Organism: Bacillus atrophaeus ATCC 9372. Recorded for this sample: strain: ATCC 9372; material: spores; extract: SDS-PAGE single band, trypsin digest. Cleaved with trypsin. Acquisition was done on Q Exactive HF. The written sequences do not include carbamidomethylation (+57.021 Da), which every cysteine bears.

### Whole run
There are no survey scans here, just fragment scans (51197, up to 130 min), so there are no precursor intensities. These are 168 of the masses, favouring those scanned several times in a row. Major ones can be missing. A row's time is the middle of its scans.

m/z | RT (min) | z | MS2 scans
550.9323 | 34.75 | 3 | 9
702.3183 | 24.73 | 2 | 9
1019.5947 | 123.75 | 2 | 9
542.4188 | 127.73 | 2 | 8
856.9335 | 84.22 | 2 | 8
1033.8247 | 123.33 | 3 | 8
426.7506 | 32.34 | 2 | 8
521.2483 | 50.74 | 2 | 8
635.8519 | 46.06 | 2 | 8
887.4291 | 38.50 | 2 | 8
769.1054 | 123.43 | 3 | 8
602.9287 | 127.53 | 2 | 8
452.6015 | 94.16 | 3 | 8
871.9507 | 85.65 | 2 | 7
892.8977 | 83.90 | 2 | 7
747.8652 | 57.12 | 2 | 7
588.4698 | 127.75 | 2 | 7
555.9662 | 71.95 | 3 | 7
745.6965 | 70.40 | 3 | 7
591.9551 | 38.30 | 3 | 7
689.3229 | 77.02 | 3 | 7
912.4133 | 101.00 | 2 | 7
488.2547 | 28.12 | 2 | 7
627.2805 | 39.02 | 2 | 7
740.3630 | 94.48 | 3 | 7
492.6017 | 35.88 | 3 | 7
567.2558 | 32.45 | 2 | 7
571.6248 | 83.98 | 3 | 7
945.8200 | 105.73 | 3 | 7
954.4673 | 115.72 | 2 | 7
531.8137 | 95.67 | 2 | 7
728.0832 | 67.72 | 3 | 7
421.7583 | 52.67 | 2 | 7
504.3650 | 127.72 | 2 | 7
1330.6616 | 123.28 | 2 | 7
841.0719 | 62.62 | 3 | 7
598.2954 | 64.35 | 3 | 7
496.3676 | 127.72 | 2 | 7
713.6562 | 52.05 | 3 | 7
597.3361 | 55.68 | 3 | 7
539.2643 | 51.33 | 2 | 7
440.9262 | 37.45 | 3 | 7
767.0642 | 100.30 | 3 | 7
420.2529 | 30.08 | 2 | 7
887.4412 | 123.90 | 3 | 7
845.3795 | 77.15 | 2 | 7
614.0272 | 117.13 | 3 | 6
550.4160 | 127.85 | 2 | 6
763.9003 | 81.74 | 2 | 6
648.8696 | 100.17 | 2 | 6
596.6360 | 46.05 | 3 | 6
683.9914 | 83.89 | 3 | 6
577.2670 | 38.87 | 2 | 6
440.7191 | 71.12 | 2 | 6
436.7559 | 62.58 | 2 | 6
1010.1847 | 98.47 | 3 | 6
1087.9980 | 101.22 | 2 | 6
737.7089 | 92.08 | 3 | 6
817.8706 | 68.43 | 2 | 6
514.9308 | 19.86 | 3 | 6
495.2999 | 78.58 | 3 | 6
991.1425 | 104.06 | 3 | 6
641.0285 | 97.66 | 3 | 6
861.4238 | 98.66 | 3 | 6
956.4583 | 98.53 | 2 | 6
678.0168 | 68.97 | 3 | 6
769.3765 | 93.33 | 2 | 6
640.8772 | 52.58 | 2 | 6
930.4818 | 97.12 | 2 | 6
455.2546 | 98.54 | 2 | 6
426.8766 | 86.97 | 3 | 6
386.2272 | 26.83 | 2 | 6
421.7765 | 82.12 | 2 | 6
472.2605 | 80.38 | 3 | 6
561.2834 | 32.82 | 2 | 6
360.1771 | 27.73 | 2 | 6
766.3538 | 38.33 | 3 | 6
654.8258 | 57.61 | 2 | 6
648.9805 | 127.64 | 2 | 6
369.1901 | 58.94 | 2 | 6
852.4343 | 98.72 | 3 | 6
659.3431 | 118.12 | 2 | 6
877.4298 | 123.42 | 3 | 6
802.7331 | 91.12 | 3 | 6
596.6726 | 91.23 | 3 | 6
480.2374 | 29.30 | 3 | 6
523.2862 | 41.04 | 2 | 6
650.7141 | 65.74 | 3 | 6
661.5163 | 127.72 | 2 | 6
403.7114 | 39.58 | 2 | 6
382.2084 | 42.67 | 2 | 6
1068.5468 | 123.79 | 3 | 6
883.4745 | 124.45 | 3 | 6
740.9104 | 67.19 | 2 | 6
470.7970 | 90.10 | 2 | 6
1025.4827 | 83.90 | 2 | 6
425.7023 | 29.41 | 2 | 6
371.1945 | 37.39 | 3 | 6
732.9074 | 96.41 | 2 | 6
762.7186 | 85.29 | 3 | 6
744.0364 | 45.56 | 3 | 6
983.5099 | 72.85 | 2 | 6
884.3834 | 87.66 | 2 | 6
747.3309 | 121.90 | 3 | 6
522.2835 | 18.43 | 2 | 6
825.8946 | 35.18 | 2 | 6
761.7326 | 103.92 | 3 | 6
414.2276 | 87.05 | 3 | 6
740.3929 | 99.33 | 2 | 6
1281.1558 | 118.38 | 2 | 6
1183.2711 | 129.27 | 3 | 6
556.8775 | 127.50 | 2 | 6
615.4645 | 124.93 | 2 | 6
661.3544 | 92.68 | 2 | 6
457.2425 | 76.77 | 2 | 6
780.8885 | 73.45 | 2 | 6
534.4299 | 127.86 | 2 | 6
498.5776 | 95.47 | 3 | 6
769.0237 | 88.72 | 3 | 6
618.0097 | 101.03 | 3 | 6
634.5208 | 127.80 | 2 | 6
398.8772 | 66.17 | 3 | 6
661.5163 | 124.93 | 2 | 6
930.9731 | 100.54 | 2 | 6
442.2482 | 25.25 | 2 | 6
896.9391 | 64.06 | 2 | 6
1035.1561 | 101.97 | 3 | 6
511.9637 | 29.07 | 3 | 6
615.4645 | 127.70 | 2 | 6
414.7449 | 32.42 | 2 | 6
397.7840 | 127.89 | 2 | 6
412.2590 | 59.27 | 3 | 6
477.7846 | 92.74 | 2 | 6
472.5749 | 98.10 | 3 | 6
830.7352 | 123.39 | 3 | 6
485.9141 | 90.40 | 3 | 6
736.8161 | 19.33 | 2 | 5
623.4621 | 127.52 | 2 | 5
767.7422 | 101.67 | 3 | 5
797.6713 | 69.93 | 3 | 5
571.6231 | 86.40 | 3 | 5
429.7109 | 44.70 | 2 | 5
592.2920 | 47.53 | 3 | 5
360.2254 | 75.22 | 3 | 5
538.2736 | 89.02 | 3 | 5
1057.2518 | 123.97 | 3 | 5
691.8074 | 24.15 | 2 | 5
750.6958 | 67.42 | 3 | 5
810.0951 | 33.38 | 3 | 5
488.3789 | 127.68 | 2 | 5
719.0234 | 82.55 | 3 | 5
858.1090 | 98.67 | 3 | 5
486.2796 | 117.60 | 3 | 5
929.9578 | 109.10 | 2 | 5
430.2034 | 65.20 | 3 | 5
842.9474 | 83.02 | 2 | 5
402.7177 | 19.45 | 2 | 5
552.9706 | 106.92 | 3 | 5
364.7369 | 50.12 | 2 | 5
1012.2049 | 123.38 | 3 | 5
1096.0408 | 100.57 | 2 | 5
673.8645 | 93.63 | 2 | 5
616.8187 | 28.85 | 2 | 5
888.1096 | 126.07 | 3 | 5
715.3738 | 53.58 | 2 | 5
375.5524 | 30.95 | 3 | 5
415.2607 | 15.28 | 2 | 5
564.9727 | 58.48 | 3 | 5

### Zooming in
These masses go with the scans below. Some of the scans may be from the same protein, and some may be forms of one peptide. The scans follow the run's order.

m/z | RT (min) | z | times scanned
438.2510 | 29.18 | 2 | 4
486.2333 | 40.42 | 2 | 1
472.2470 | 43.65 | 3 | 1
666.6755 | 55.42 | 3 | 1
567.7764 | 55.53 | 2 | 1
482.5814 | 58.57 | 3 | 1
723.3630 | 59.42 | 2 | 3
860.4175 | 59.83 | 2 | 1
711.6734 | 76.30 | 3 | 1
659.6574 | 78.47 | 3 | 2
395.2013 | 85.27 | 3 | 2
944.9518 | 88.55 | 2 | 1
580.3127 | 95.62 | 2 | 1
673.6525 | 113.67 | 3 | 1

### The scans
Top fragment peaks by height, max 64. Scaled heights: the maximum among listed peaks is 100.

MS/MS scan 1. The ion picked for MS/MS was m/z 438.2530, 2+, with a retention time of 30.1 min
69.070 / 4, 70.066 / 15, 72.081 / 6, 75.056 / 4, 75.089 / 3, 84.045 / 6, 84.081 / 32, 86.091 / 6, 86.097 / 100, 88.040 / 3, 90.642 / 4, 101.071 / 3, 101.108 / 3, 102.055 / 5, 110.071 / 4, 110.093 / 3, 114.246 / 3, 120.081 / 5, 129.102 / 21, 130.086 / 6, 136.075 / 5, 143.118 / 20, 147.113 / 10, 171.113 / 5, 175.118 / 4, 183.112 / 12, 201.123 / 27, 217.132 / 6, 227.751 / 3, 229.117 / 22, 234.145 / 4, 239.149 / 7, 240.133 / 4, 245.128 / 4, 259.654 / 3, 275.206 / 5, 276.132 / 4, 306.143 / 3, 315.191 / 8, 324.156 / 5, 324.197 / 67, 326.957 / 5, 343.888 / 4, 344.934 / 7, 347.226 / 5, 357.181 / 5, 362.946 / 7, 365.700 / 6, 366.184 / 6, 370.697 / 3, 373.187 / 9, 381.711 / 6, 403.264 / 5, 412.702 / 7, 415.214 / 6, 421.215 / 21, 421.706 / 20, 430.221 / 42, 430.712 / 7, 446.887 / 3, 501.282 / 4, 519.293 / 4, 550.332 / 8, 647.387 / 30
Candidate sequences:
1. IDPFQKK 99%
Protein: SMP-30/Gluconolactonase/LRE-like region domain-containing protein (BATR1942_14525, A0ABM5M1B8)
Ion assignments: 147.113 y1; 275.206 y2; 403.264 y3; 550.332 y4; 647.387 y5; 324.197 y5++; 381.711 y6++; 229.117 b2; 129.102 y1-H2O; 130.086 y1-NH3; 201.123 a2; 217.132 int(PF-CO); 245.128 int(PF); 276.132 int(FQ); 373.187 int(PFQ); 501.282 int(PFQK); 70.066 Imm-P; 84.045 Imm-Q-NH3; 84.081 Imm-K-NH3; 86.097 Imm-L/I; 88.040 Imm-D; 101.071 Imm-Q; 101.108 Imm-K; 120.081 Imm-F

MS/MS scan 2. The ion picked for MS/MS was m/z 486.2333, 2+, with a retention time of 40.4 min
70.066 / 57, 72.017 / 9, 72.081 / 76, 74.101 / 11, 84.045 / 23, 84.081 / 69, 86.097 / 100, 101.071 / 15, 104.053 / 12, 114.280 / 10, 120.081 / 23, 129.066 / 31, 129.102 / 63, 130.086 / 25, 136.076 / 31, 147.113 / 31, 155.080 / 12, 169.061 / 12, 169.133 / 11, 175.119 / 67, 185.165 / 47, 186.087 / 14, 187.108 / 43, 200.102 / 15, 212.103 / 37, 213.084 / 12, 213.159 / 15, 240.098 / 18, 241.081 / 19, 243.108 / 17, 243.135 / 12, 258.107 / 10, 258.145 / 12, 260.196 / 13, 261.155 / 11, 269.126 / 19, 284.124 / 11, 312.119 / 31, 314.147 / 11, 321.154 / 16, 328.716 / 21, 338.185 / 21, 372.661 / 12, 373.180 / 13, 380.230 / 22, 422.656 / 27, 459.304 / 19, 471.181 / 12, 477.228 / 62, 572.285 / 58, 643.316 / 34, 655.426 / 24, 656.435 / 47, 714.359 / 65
Candidate sequences:
1. QEAASFYR 99%
Protein: SMP-30/Gluconolactonase/LRE-like region domain-containing protein (BATR1942_14525, A0ABM5M1B8)
Ion assignments: 175.119 y1; 338.185 y2; 572.285 y4; 643.316 y5; 714.359 y6; 258.107 b2; 321.154 y2-NH3; 240.098 b2-H2O; 241.081 b2-NH3; 312.119 b3-NH3; 101.071 a1; 477.228 p-H2O++; 84.045 Imm-E-H2O; 120.081 Imm-F; 136.076 Imm-Y

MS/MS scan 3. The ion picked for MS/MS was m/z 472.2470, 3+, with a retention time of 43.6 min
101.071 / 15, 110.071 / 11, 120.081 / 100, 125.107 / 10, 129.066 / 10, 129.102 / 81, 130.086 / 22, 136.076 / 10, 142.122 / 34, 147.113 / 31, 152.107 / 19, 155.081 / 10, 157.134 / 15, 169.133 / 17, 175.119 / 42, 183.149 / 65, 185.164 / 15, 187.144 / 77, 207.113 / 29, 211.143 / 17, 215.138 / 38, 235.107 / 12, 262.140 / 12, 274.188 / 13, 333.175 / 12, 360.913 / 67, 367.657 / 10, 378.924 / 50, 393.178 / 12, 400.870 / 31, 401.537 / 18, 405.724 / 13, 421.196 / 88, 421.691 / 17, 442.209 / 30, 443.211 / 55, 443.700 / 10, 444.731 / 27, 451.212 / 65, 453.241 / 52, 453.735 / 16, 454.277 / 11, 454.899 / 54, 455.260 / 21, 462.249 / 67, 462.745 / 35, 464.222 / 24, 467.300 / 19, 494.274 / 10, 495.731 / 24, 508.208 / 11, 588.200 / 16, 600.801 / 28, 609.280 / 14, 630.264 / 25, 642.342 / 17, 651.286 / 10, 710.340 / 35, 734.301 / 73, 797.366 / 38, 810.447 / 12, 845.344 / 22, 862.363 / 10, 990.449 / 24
Candidate sequences:
1. LTPIKQPEDMDK 99%
Protein: SMP-30/Gluconolactonase/LRE-like region domain-containing protein (BATR1942_14525, A0ABM5M1B8)
Ion assignments: 147.113 y1; 262.140 y2; 393.178 y3; 508.208 y4; 734.301 y6; 367.657 y6++; 862.363 y7; 990.449 y8; 495.731 y8++; 600.801 y10++; 400.870 y10+++; 215.138 b2; 129.102 y1-H2O; 130.086 y1-NH3; 845.344 y7-NH3; 187.144 a2; 467.300 int(PIKQ); 588.200 int(PEDMD); 101.071 Imm-Q

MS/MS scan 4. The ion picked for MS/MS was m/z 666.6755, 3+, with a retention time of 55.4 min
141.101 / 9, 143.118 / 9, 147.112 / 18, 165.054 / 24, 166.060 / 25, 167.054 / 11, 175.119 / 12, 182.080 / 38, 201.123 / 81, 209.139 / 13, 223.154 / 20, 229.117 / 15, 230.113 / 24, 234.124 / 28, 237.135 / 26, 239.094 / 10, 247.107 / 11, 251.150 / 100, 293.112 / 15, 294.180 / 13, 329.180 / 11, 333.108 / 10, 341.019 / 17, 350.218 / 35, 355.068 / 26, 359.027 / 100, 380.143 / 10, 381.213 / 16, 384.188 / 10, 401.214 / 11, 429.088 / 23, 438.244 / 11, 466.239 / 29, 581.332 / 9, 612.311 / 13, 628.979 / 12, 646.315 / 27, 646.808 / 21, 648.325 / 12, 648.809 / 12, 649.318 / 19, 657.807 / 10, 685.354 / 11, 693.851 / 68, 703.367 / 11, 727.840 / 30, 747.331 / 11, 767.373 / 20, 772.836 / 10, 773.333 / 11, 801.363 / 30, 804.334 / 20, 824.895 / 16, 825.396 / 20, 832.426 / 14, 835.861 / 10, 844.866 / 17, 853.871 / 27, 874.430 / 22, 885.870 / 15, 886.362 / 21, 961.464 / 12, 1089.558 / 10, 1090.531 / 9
Candidate sequences:
1. LHVFDPAEKENHTVSFK 99%
Protein: SMP-30/Gluconolactonase/LRE-like region domain-containing protein (BATR1942_14525, A0ABM5M1B8)
Ion assignments: 147.112 y1; 294.180 y2; 381.213 y3; 581.332 y5; 832.426 y7; 961.464 y8; 1089.558 y9; 693.851 y12++; 824.895 y14++; 874.430 y15++; 628.979 y16+++; 251.150 b2; 350.218 b3; 612.311 b5; 223.154 a2; 329.180 int(AEK); 825.396 y14++ M+1

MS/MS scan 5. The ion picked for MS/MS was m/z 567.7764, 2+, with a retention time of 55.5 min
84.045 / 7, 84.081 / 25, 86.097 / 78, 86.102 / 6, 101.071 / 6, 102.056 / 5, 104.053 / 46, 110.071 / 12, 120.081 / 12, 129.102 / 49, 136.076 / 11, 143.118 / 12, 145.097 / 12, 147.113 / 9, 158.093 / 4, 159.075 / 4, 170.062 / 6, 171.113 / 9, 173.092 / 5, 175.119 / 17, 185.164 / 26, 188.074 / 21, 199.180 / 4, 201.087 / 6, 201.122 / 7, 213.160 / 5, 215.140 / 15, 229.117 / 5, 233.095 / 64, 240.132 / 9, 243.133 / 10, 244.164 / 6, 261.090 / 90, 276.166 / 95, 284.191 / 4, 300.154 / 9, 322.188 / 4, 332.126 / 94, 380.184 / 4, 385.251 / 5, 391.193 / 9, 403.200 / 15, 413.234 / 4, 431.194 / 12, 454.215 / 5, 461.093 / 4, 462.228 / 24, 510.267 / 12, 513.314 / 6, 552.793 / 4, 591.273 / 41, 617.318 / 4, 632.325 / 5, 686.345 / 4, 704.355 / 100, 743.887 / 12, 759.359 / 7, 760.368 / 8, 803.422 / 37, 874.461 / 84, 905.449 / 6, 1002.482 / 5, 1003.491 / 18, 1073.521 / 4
Candidate sequences:
1. MEAVLEADTR 99%
Protein: SMP-30/Gluconolactonase/LRE-like region domain-containing protein (BATR1942_14525, A0ABM5M1B8)
Ion assignments: 175.119 y1; 276.166 y2; 391.193 y3; 462.228 y4; 591.273 y5; 704.355 y6; 803.422 y7; 874.461 y8; 1003.491 y9; 261.090 b2; 332.126 b3; 431.194 b4; 158.093 y1-NH3; 686.345 y6-H2O; 233.095 a2; 403.200 a4; 143.118 int(AV-CO); 171.113 int(AV); 173.092 int(EA-CO); 185.164 int(VL-CO); 201.087 int(EA); 213.160 int(VL); 215.140 int(LE-CO); 243.133 int(LE); 300.154 int(EAV); 84.045 Imm-E-H2O; 86.097 Imm-L/I; 102.056 Imm-E; 104.053 Imm-M

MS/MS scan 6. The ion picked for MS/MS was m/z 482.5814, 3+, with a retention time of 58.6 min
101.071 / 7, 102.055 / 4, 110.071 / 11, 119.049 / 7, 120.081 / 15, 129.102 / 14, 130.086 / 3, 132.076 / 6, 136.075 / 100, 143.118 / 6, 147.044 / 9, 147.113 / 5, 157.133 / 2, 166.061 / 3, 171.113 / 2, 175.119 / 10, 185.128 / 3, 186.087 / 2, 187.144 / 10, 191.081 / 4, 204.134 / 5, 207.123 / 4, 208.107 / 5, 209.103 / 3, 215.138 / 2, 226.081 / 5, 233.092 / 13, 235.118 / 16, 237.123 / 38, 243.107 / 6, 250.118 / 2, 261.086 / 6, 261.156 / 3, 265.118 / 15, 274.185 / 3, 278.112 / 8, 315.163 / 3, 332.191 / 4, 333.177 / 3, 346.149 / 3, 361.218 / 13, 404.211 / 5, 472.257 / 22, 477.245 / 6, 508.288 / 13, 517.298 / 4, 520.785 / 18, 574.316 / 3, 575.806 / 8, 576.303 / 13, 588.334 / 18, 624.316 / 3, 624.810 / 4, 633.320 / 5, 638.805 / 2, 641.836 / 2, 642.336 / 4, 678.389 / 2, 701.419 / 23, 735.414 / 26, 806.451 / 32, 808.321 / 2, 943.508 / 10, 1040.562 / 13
Candidate sequences:
1. YNQPHAGGLFSVR 99%
Protein: SMP-30/Gluconolactonase/LRE-like region domain-containing protein (BATR1942_14525, A0ABM5M1B8)
Ion assignments: 175.119 y1; 274.185 y2; 361.218 y3; 508.288 y4; 678.389 y6; 735.414 y7; 806.451 y8; 943.508 y9; 472.257 y9++; 1040.562 y10; 520.785 y10++; 641.836 y12++; 278.112 b2; 575.806 y11-H2O++; 576.303 y11-NH3++; 633.320 y12-NH3++; 261.086 b2-NH3; 250.118 a2; 143.118 int(GL-CO); 171.113 int(GL); 186.087 int(AGG); 207.123 int(PH-CO); 209.103 int(HA); 235.118 int(PH); 243.107 int(NQ); 101.071 Imm-Q; 110.071 Imm-H; 120.081 Imm-F; 136.075 Imm-Y

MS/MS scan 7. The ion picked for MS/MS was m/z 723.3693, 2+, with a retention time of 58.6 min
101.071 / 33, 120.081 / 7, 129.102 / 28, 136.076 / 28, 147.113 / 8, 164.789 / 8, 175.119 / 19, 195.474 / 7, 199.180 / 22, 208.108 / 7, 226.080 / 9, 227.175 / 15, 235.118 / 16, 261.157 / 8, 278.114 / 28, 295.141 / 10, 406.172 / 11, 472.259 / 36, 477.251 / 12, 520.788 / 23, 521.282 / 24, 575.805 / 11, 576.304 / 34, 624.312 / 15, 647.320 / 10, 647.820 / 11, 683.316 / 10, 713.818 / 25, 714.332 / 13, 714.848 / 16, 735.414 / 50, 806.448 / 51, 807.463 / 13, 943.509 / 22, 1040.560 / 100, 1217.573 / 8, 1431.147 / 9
Same neutral mass as scan 6, in a different charge state and at about the same time. The peaks in common include that scan's b2, y1, y7, y8, y9, y9++, y10 and y10++.
Candidate sequences:
1. YNQPHAGGLFSVR 99%
Protein: SMP-30/Gluconolactonase/LRE-like region domain-containing protein (BATR1942_14525, A0ABM5M1B8)
Ion assignments: 175.119 y1; 735.414 y7; 806.448 y8; 943.509 y9; 472.259 y9++; 1040.560 y10; 520.788 y10++; 278.114 b2; 406.172 b3; 575.805 y11-H2O++; 576.304 y11-NH3++; 714.848 p-NH3++; 235.118 int(PH); 101.071 Imm-Q; 120.081 Imm-F; 136.076 Imm-Y

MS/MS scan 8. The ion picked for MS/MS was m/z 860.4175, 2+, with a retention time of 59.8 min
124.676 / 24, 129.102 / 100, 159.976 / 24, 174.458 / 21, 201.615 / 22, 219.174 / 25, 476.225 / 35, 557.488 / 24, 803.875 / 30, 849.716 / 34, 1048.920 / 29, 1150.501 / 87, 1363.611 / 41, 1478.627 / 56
Candidate sequences:
1. IKDNVSTSNGLDWDR 90%
Protein: SMP-30/Gluconolactonase/LRE-like region domain-containing protein (BATR1942_14525, A0ABM5M1B8)
Ion assignments: 476.225 y3; 1150.501 y10; 1363.611 y12; 1478.627 y13; 803.875 y14++

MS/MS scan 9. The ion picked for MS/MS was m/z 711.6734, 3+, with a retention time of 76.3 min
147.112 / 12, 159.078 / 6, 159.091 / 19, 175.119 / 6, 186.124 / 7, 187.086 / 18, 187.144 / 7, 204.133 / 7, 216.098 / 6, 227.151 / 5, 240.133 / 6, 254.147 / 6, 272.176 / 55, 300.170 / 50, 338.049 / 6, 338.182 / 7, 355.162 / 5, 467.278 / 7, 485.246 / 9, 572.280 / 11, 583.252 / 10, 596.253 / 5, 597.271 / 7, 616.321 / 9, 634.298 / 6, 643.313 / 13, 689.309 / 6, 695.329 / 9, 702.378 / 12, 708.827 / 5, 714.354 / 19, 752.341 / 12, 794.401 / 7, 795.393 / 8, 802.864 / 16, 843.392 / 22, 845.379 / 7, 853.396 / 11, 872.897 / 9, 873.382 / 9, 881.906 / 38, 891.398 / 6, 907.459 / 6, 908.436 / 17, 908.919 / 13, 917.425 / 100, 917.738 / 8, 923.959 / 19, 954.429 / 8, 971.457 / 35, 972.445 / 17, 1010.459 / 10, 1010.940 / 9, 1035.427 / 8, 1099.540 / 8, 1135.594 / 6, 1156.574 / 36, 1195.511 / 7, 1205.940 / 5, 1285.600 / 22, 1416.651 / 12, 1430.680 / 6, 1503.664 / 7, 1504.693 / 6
Relative to scan 2, this peptide measures about 1161.55 Da heavier. Shared peaks include that scan's y1, y2, y4, y5 and y6.
Candidate sequences:
1. LWAGTTSMEGKQEAASFYR 99%
Protein: SMP-30/Gluconolactonase/LRE-like region domain-containing protein (BATR1942_14525, A0ABM5M1B8)
Ion assignments: 175.119 y1; 338.182 y2; 485.246 y3; 572.280 y4; 643.313 y5; 714.354 y6; 843.392 y7; 971.457 y8; 1099.540 y9; 1156.574 y10; 1285.600 y11; 1416.651 y12; 708.827 y12++; 1503.664 y13; 752.341 y13++; 802.864 y14++; 853.396 y15++; 881.906 y16++; 917.425 y17++; 1010.459 y18++; 300.170 b2; 954.429 y8-NH3; 634.298 y11-H2O++; 872.897 y16-H2O++; 873.382 y16-NH3++; 908.436 y17-H2O++; 908.919 y17-NH3++; 272.176 a2; 186.124 int(GK); 159.091 Imm-W

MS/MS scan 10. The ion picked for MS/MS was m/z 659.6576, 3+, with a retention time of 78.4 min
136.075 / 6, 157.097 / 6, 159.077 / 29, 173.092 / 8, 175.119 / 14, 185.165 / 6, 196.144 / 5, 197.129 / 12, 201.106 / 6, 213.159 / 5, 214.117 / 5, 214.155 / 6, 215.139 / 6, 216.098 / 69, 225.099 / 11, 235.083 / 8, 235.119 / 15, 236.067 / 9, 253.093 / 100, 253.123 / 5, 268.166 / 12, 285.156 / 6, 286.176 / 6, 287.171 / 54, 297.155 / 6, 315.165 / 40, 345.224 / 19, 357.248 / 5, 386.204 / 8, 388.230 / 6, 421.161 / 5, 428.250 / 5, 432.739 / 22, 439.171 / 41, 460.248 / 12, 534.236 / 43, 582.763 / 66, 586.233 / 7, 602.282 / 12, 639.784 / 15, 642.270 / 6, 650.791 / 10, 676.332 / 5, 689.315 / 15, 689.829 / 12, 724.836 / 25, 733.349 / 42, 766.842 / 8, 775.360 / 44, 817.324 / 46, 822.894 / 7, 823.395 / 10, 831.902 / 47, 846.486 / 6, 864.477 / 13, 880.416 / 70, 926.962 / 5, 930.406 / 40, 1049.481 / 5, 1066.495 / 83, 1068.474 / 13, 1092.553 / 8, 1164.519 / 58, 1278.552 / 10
Candidate sequences: unidentified

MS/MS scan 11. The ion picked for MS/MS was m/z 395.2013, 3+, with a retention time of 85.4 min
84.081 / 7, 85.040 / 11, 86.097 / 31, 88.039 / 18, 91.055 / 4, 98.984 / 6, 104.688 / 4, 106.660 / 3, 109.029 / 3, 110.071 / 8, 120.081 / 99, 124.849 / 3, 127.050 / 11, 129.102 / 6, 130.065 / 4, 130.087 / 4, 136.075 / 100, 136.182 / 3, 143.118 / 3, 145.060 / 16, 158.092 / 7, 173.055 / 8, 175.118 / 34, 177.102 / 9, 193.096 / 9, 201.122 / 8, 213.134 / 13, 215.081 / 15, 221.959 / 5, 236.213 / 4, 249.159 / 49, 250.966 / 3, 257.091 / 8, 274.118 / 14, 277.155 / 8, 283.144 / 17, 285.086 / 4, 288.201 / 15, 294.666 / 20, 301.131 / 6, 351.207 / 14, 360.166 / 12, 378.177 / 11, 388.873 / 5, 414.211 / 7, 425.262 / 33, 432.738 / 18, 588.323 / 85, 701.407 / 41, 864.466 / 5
Candidate sequences:
1. DGFYLYHLR 99%
Protein: SMP-30/Gluconolactonase/LRE-like region domain-containing protein (BATR1942_14525, A0ABM5M1B8)
Ion assignments: 175.118 y1; 288.201 y2; 425.262 y3; 213.134 y3++; 588.323 y4; 294.666 y4++; 701.407 y5; 351.207 y5++; 864.466 y6; 432.738 y6++; 173.055 b2; 158.092 y1-NH3; 88.039 a1; 145.060 a2; 249.159 int(YL-CO); 277.155 int(YL); 414.211 int(LYH); 86.097 Imm-L/I; 110.071 Imm-H; 120.081 Imm-F; 136.075 Imm-Y

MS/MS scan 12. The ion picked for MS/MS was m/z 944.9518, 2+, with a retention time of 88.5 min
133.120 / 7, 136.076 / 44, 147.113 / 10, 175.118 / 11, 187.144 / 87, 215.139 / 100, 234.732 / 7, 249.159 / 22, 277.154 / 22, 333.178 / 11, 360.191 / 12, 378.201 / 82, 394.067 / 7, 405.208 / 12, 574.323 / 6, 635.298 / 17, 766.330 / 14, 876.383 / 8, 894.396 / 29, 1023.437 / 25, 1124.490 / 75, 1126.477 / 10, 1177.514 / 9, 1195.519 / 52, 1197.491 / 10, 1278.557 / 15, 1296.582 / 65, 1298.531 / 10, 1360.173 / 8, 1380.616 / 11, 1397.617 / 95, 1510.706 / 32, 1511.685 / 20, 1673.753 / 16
Candidate sequences:
1. TLYITTATEQMTETER as its M+1 isotope 99%
Protein: SMP-30/Gluconolactonase/LRE-like region domain-containing protein (BATR1942_14525, A0ABM5M1B8)
Ion assignments: 175.118 y1; 405.208 y3; 635.298 y5; 766.330 y6; 894.396 y7; 1023.437 y8; 1124.490 y9; 1195.519 y10; 1296.582 y11; 1397.617 y12; 1510.706 y13; 1673.753 y14; 215.139 b2; 378.201 b3; 876.383 y7-H2O; 1177.514 y10-H2O; 1278.557 y11-H2O; 360.191 b3-H2O; 574.323 b5-H2O; 187.144 a2; 249.159 int(LY-CO); 277.154 int(LY); 136.076 Imm-Y

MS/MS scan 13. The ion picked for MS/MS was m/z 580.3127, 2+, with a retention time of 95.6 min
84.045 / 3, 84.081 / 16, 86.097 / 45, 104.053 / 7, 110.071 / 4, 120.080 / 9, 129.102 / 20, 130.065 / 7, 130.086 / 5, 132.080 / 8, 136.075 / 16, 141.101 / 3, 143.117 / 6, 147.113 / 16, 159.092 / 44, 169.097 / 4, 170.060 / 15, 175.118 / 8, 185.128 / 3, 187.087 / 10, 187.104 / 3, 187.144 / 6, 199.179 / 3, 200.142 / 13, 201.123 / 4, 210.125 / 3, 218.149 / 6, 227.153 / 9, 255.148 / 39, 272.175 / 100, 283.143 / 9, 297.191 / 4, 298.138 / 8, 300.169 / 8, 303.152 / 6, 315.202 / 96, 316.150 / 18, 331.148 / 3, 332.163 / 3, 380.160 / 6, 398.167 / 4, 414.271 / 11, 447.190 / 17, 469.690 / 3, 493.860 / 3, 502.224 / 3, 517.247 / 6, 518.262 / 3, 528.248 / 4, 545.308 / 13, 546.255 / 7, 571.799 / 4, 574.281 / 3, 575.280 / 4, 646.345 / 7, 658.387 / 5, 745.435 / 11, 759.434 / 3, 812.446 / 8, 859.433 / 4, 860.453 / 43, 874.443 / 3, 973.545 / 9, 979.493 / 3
Candidate sequences:
1. WIDSIMVPAK 99%
Protein: SMP-30/Gluconolactonase/LRE-like region domain-containing protein (BATR1942_14525, A0ABM5M1B8)
Ion assignments: 147.113 y1; 218.149 y2; 315.202 y3; 414.271 y4; 545.308 y5; 658.387 y6; 745.435 y7; 860.453 y8; 973.545 y9; 300.169 b2; 502.224 b4; 129.102 y1-H2O; 130.086 y1-NH3; 201.123 y2-NH3; 297.191 y3-H2O; 272.175 a2; 571.799 p-NH3++; 141.101 int(PA-CO); 169.097 int(PA); 298.138 int(IDS-H2O); 316.150 int(IDS); 332.163 int(SIM); 447.190 int(DSIM); 84.081 Imm-K-NH3; 86.097 Imm-L/I; 104.053 Imm-M; 159.092 Imm-W

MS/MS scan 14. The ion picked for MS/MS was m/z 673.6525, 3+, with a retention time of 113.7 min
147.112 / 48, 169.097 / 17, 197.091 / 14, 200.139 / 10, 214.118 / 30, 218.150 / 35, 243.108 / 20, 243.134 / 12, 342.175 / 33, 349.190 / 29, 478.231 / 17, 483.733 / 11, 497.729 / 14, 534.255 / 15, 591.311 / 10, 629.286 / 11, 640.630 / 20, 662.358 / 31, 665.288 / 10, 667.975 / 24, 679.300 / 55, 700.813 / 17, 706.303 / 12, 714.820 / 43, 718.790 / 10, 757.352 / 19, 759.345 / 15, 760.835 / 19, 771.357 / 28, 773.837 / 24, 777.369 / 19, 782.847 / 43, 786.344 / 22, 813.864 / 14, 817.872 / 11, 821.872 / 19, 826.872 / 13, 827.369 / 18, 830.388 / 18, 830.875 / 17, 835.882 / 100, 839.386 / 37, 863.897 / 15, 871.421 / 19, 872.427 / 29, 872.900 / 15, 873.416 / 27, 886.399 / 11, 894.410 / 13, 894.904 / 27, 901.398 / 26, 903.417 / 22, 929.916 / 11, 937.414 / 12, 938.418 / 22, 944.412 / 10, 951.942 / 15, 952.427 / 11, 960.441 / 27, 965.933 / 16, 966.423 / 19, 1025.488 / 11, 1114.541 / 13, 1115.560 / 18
Candidate sequences:
1. QAVTYNGSSWTYSELNAK 30%
2. other 70%
Protein: Surfactin synthetase (BATR1942_20425, A0ABM5M427), if the peptide is right
Ion assignments: 147.112 y1; 218.150 y2; 200.139 y2-H2O; 667.975 p-NH3+++

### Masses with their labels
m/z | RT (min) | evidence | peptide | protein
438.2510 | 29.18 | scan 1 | IDPFQKK | SMP-30/Gluconolactonase/LRE-like region domain-containing protein (A0ABM5M1B8)
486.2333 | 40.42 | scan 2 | QEAASFYR | SMP-30/Gluconolactonase/LRE-like region domain-containing protein (A0ABM5M1B8)
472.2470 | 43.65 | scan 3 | LTPIKQPEDMDK | SMP-30/Gluconolactonase/LRE-like region domain-containing protein (A0ABM5M1B8)
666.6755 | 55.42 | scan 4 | LHVFDPAEKENHTVSFK | SMP-30/Gluconolactonase/LRE-like region domain-containing protein (A0ABM5M1B8)
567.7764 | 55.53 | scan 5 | MEAVLEADTR | SMP-30/Gluconolactonase/LRE-like region domain-containing protein (A0ABM5M1B8)
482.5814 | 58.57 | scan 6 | YNQPHAGGLFSVR | SMP-30/Gluconolactonase/LRE-like region domain-containing protein (A0ABM5M1B8)
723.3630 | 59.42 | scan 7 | YNQPHAGGLFSVR | SMP-30/Gluconolactonase/LRE-like region domain-containing protein (A0ABM5M1B8)
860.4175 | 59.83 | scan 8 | IKDNVSTSNGLDWDR | SMP-30/Gluconolactonase/LRE-like region domain-containing protein (A0ABM5M1B8)
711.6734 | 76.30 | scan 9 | LWAGTTSMEGKQEAASFYR | SMP-30/Gluconolactonase/LRE-like region domain-containing protein (A0ABM5M1B8)
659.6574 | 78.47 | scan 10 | not assigned | -
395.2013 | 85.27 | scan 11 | DGFYLYHLR | SMP-30/Gluconolactonase/LRE-like region domain-containing protein (A0ABM5M1B8)
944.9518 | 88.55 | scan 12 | TLYITTATEQMTETER as its M+1 isotope | SMP-30/Gluconolactonase/LRE-like region domain-containing protein (A0ABM5M1B8)
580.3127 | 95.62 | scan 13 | WIDSIMVPAK | SMP-30/Gluconolactonase/LRE-like region domain-containing protein (A0ABM5M1B8)
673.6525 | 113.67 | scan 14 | QAVTYNGSSWTYSELNAK (only a guess) | Surfactin synthetase (A0ABM5M427), if the peptide is right

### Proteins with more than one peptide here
- Scans 1, 2, 3, 4, 5, 6, 7, 8, 9, 11, 12 and 13: 11 peptides of SMP-30/Gluconolactonase/LRE-like region domain-containing protein (BATR1942_14525, A0ABM5M1B8). These scans cover residues 1-10, 36-52, 72-80, 84-95, 110-128, 138-152, 219-235 and 249-277 of its 292 residues.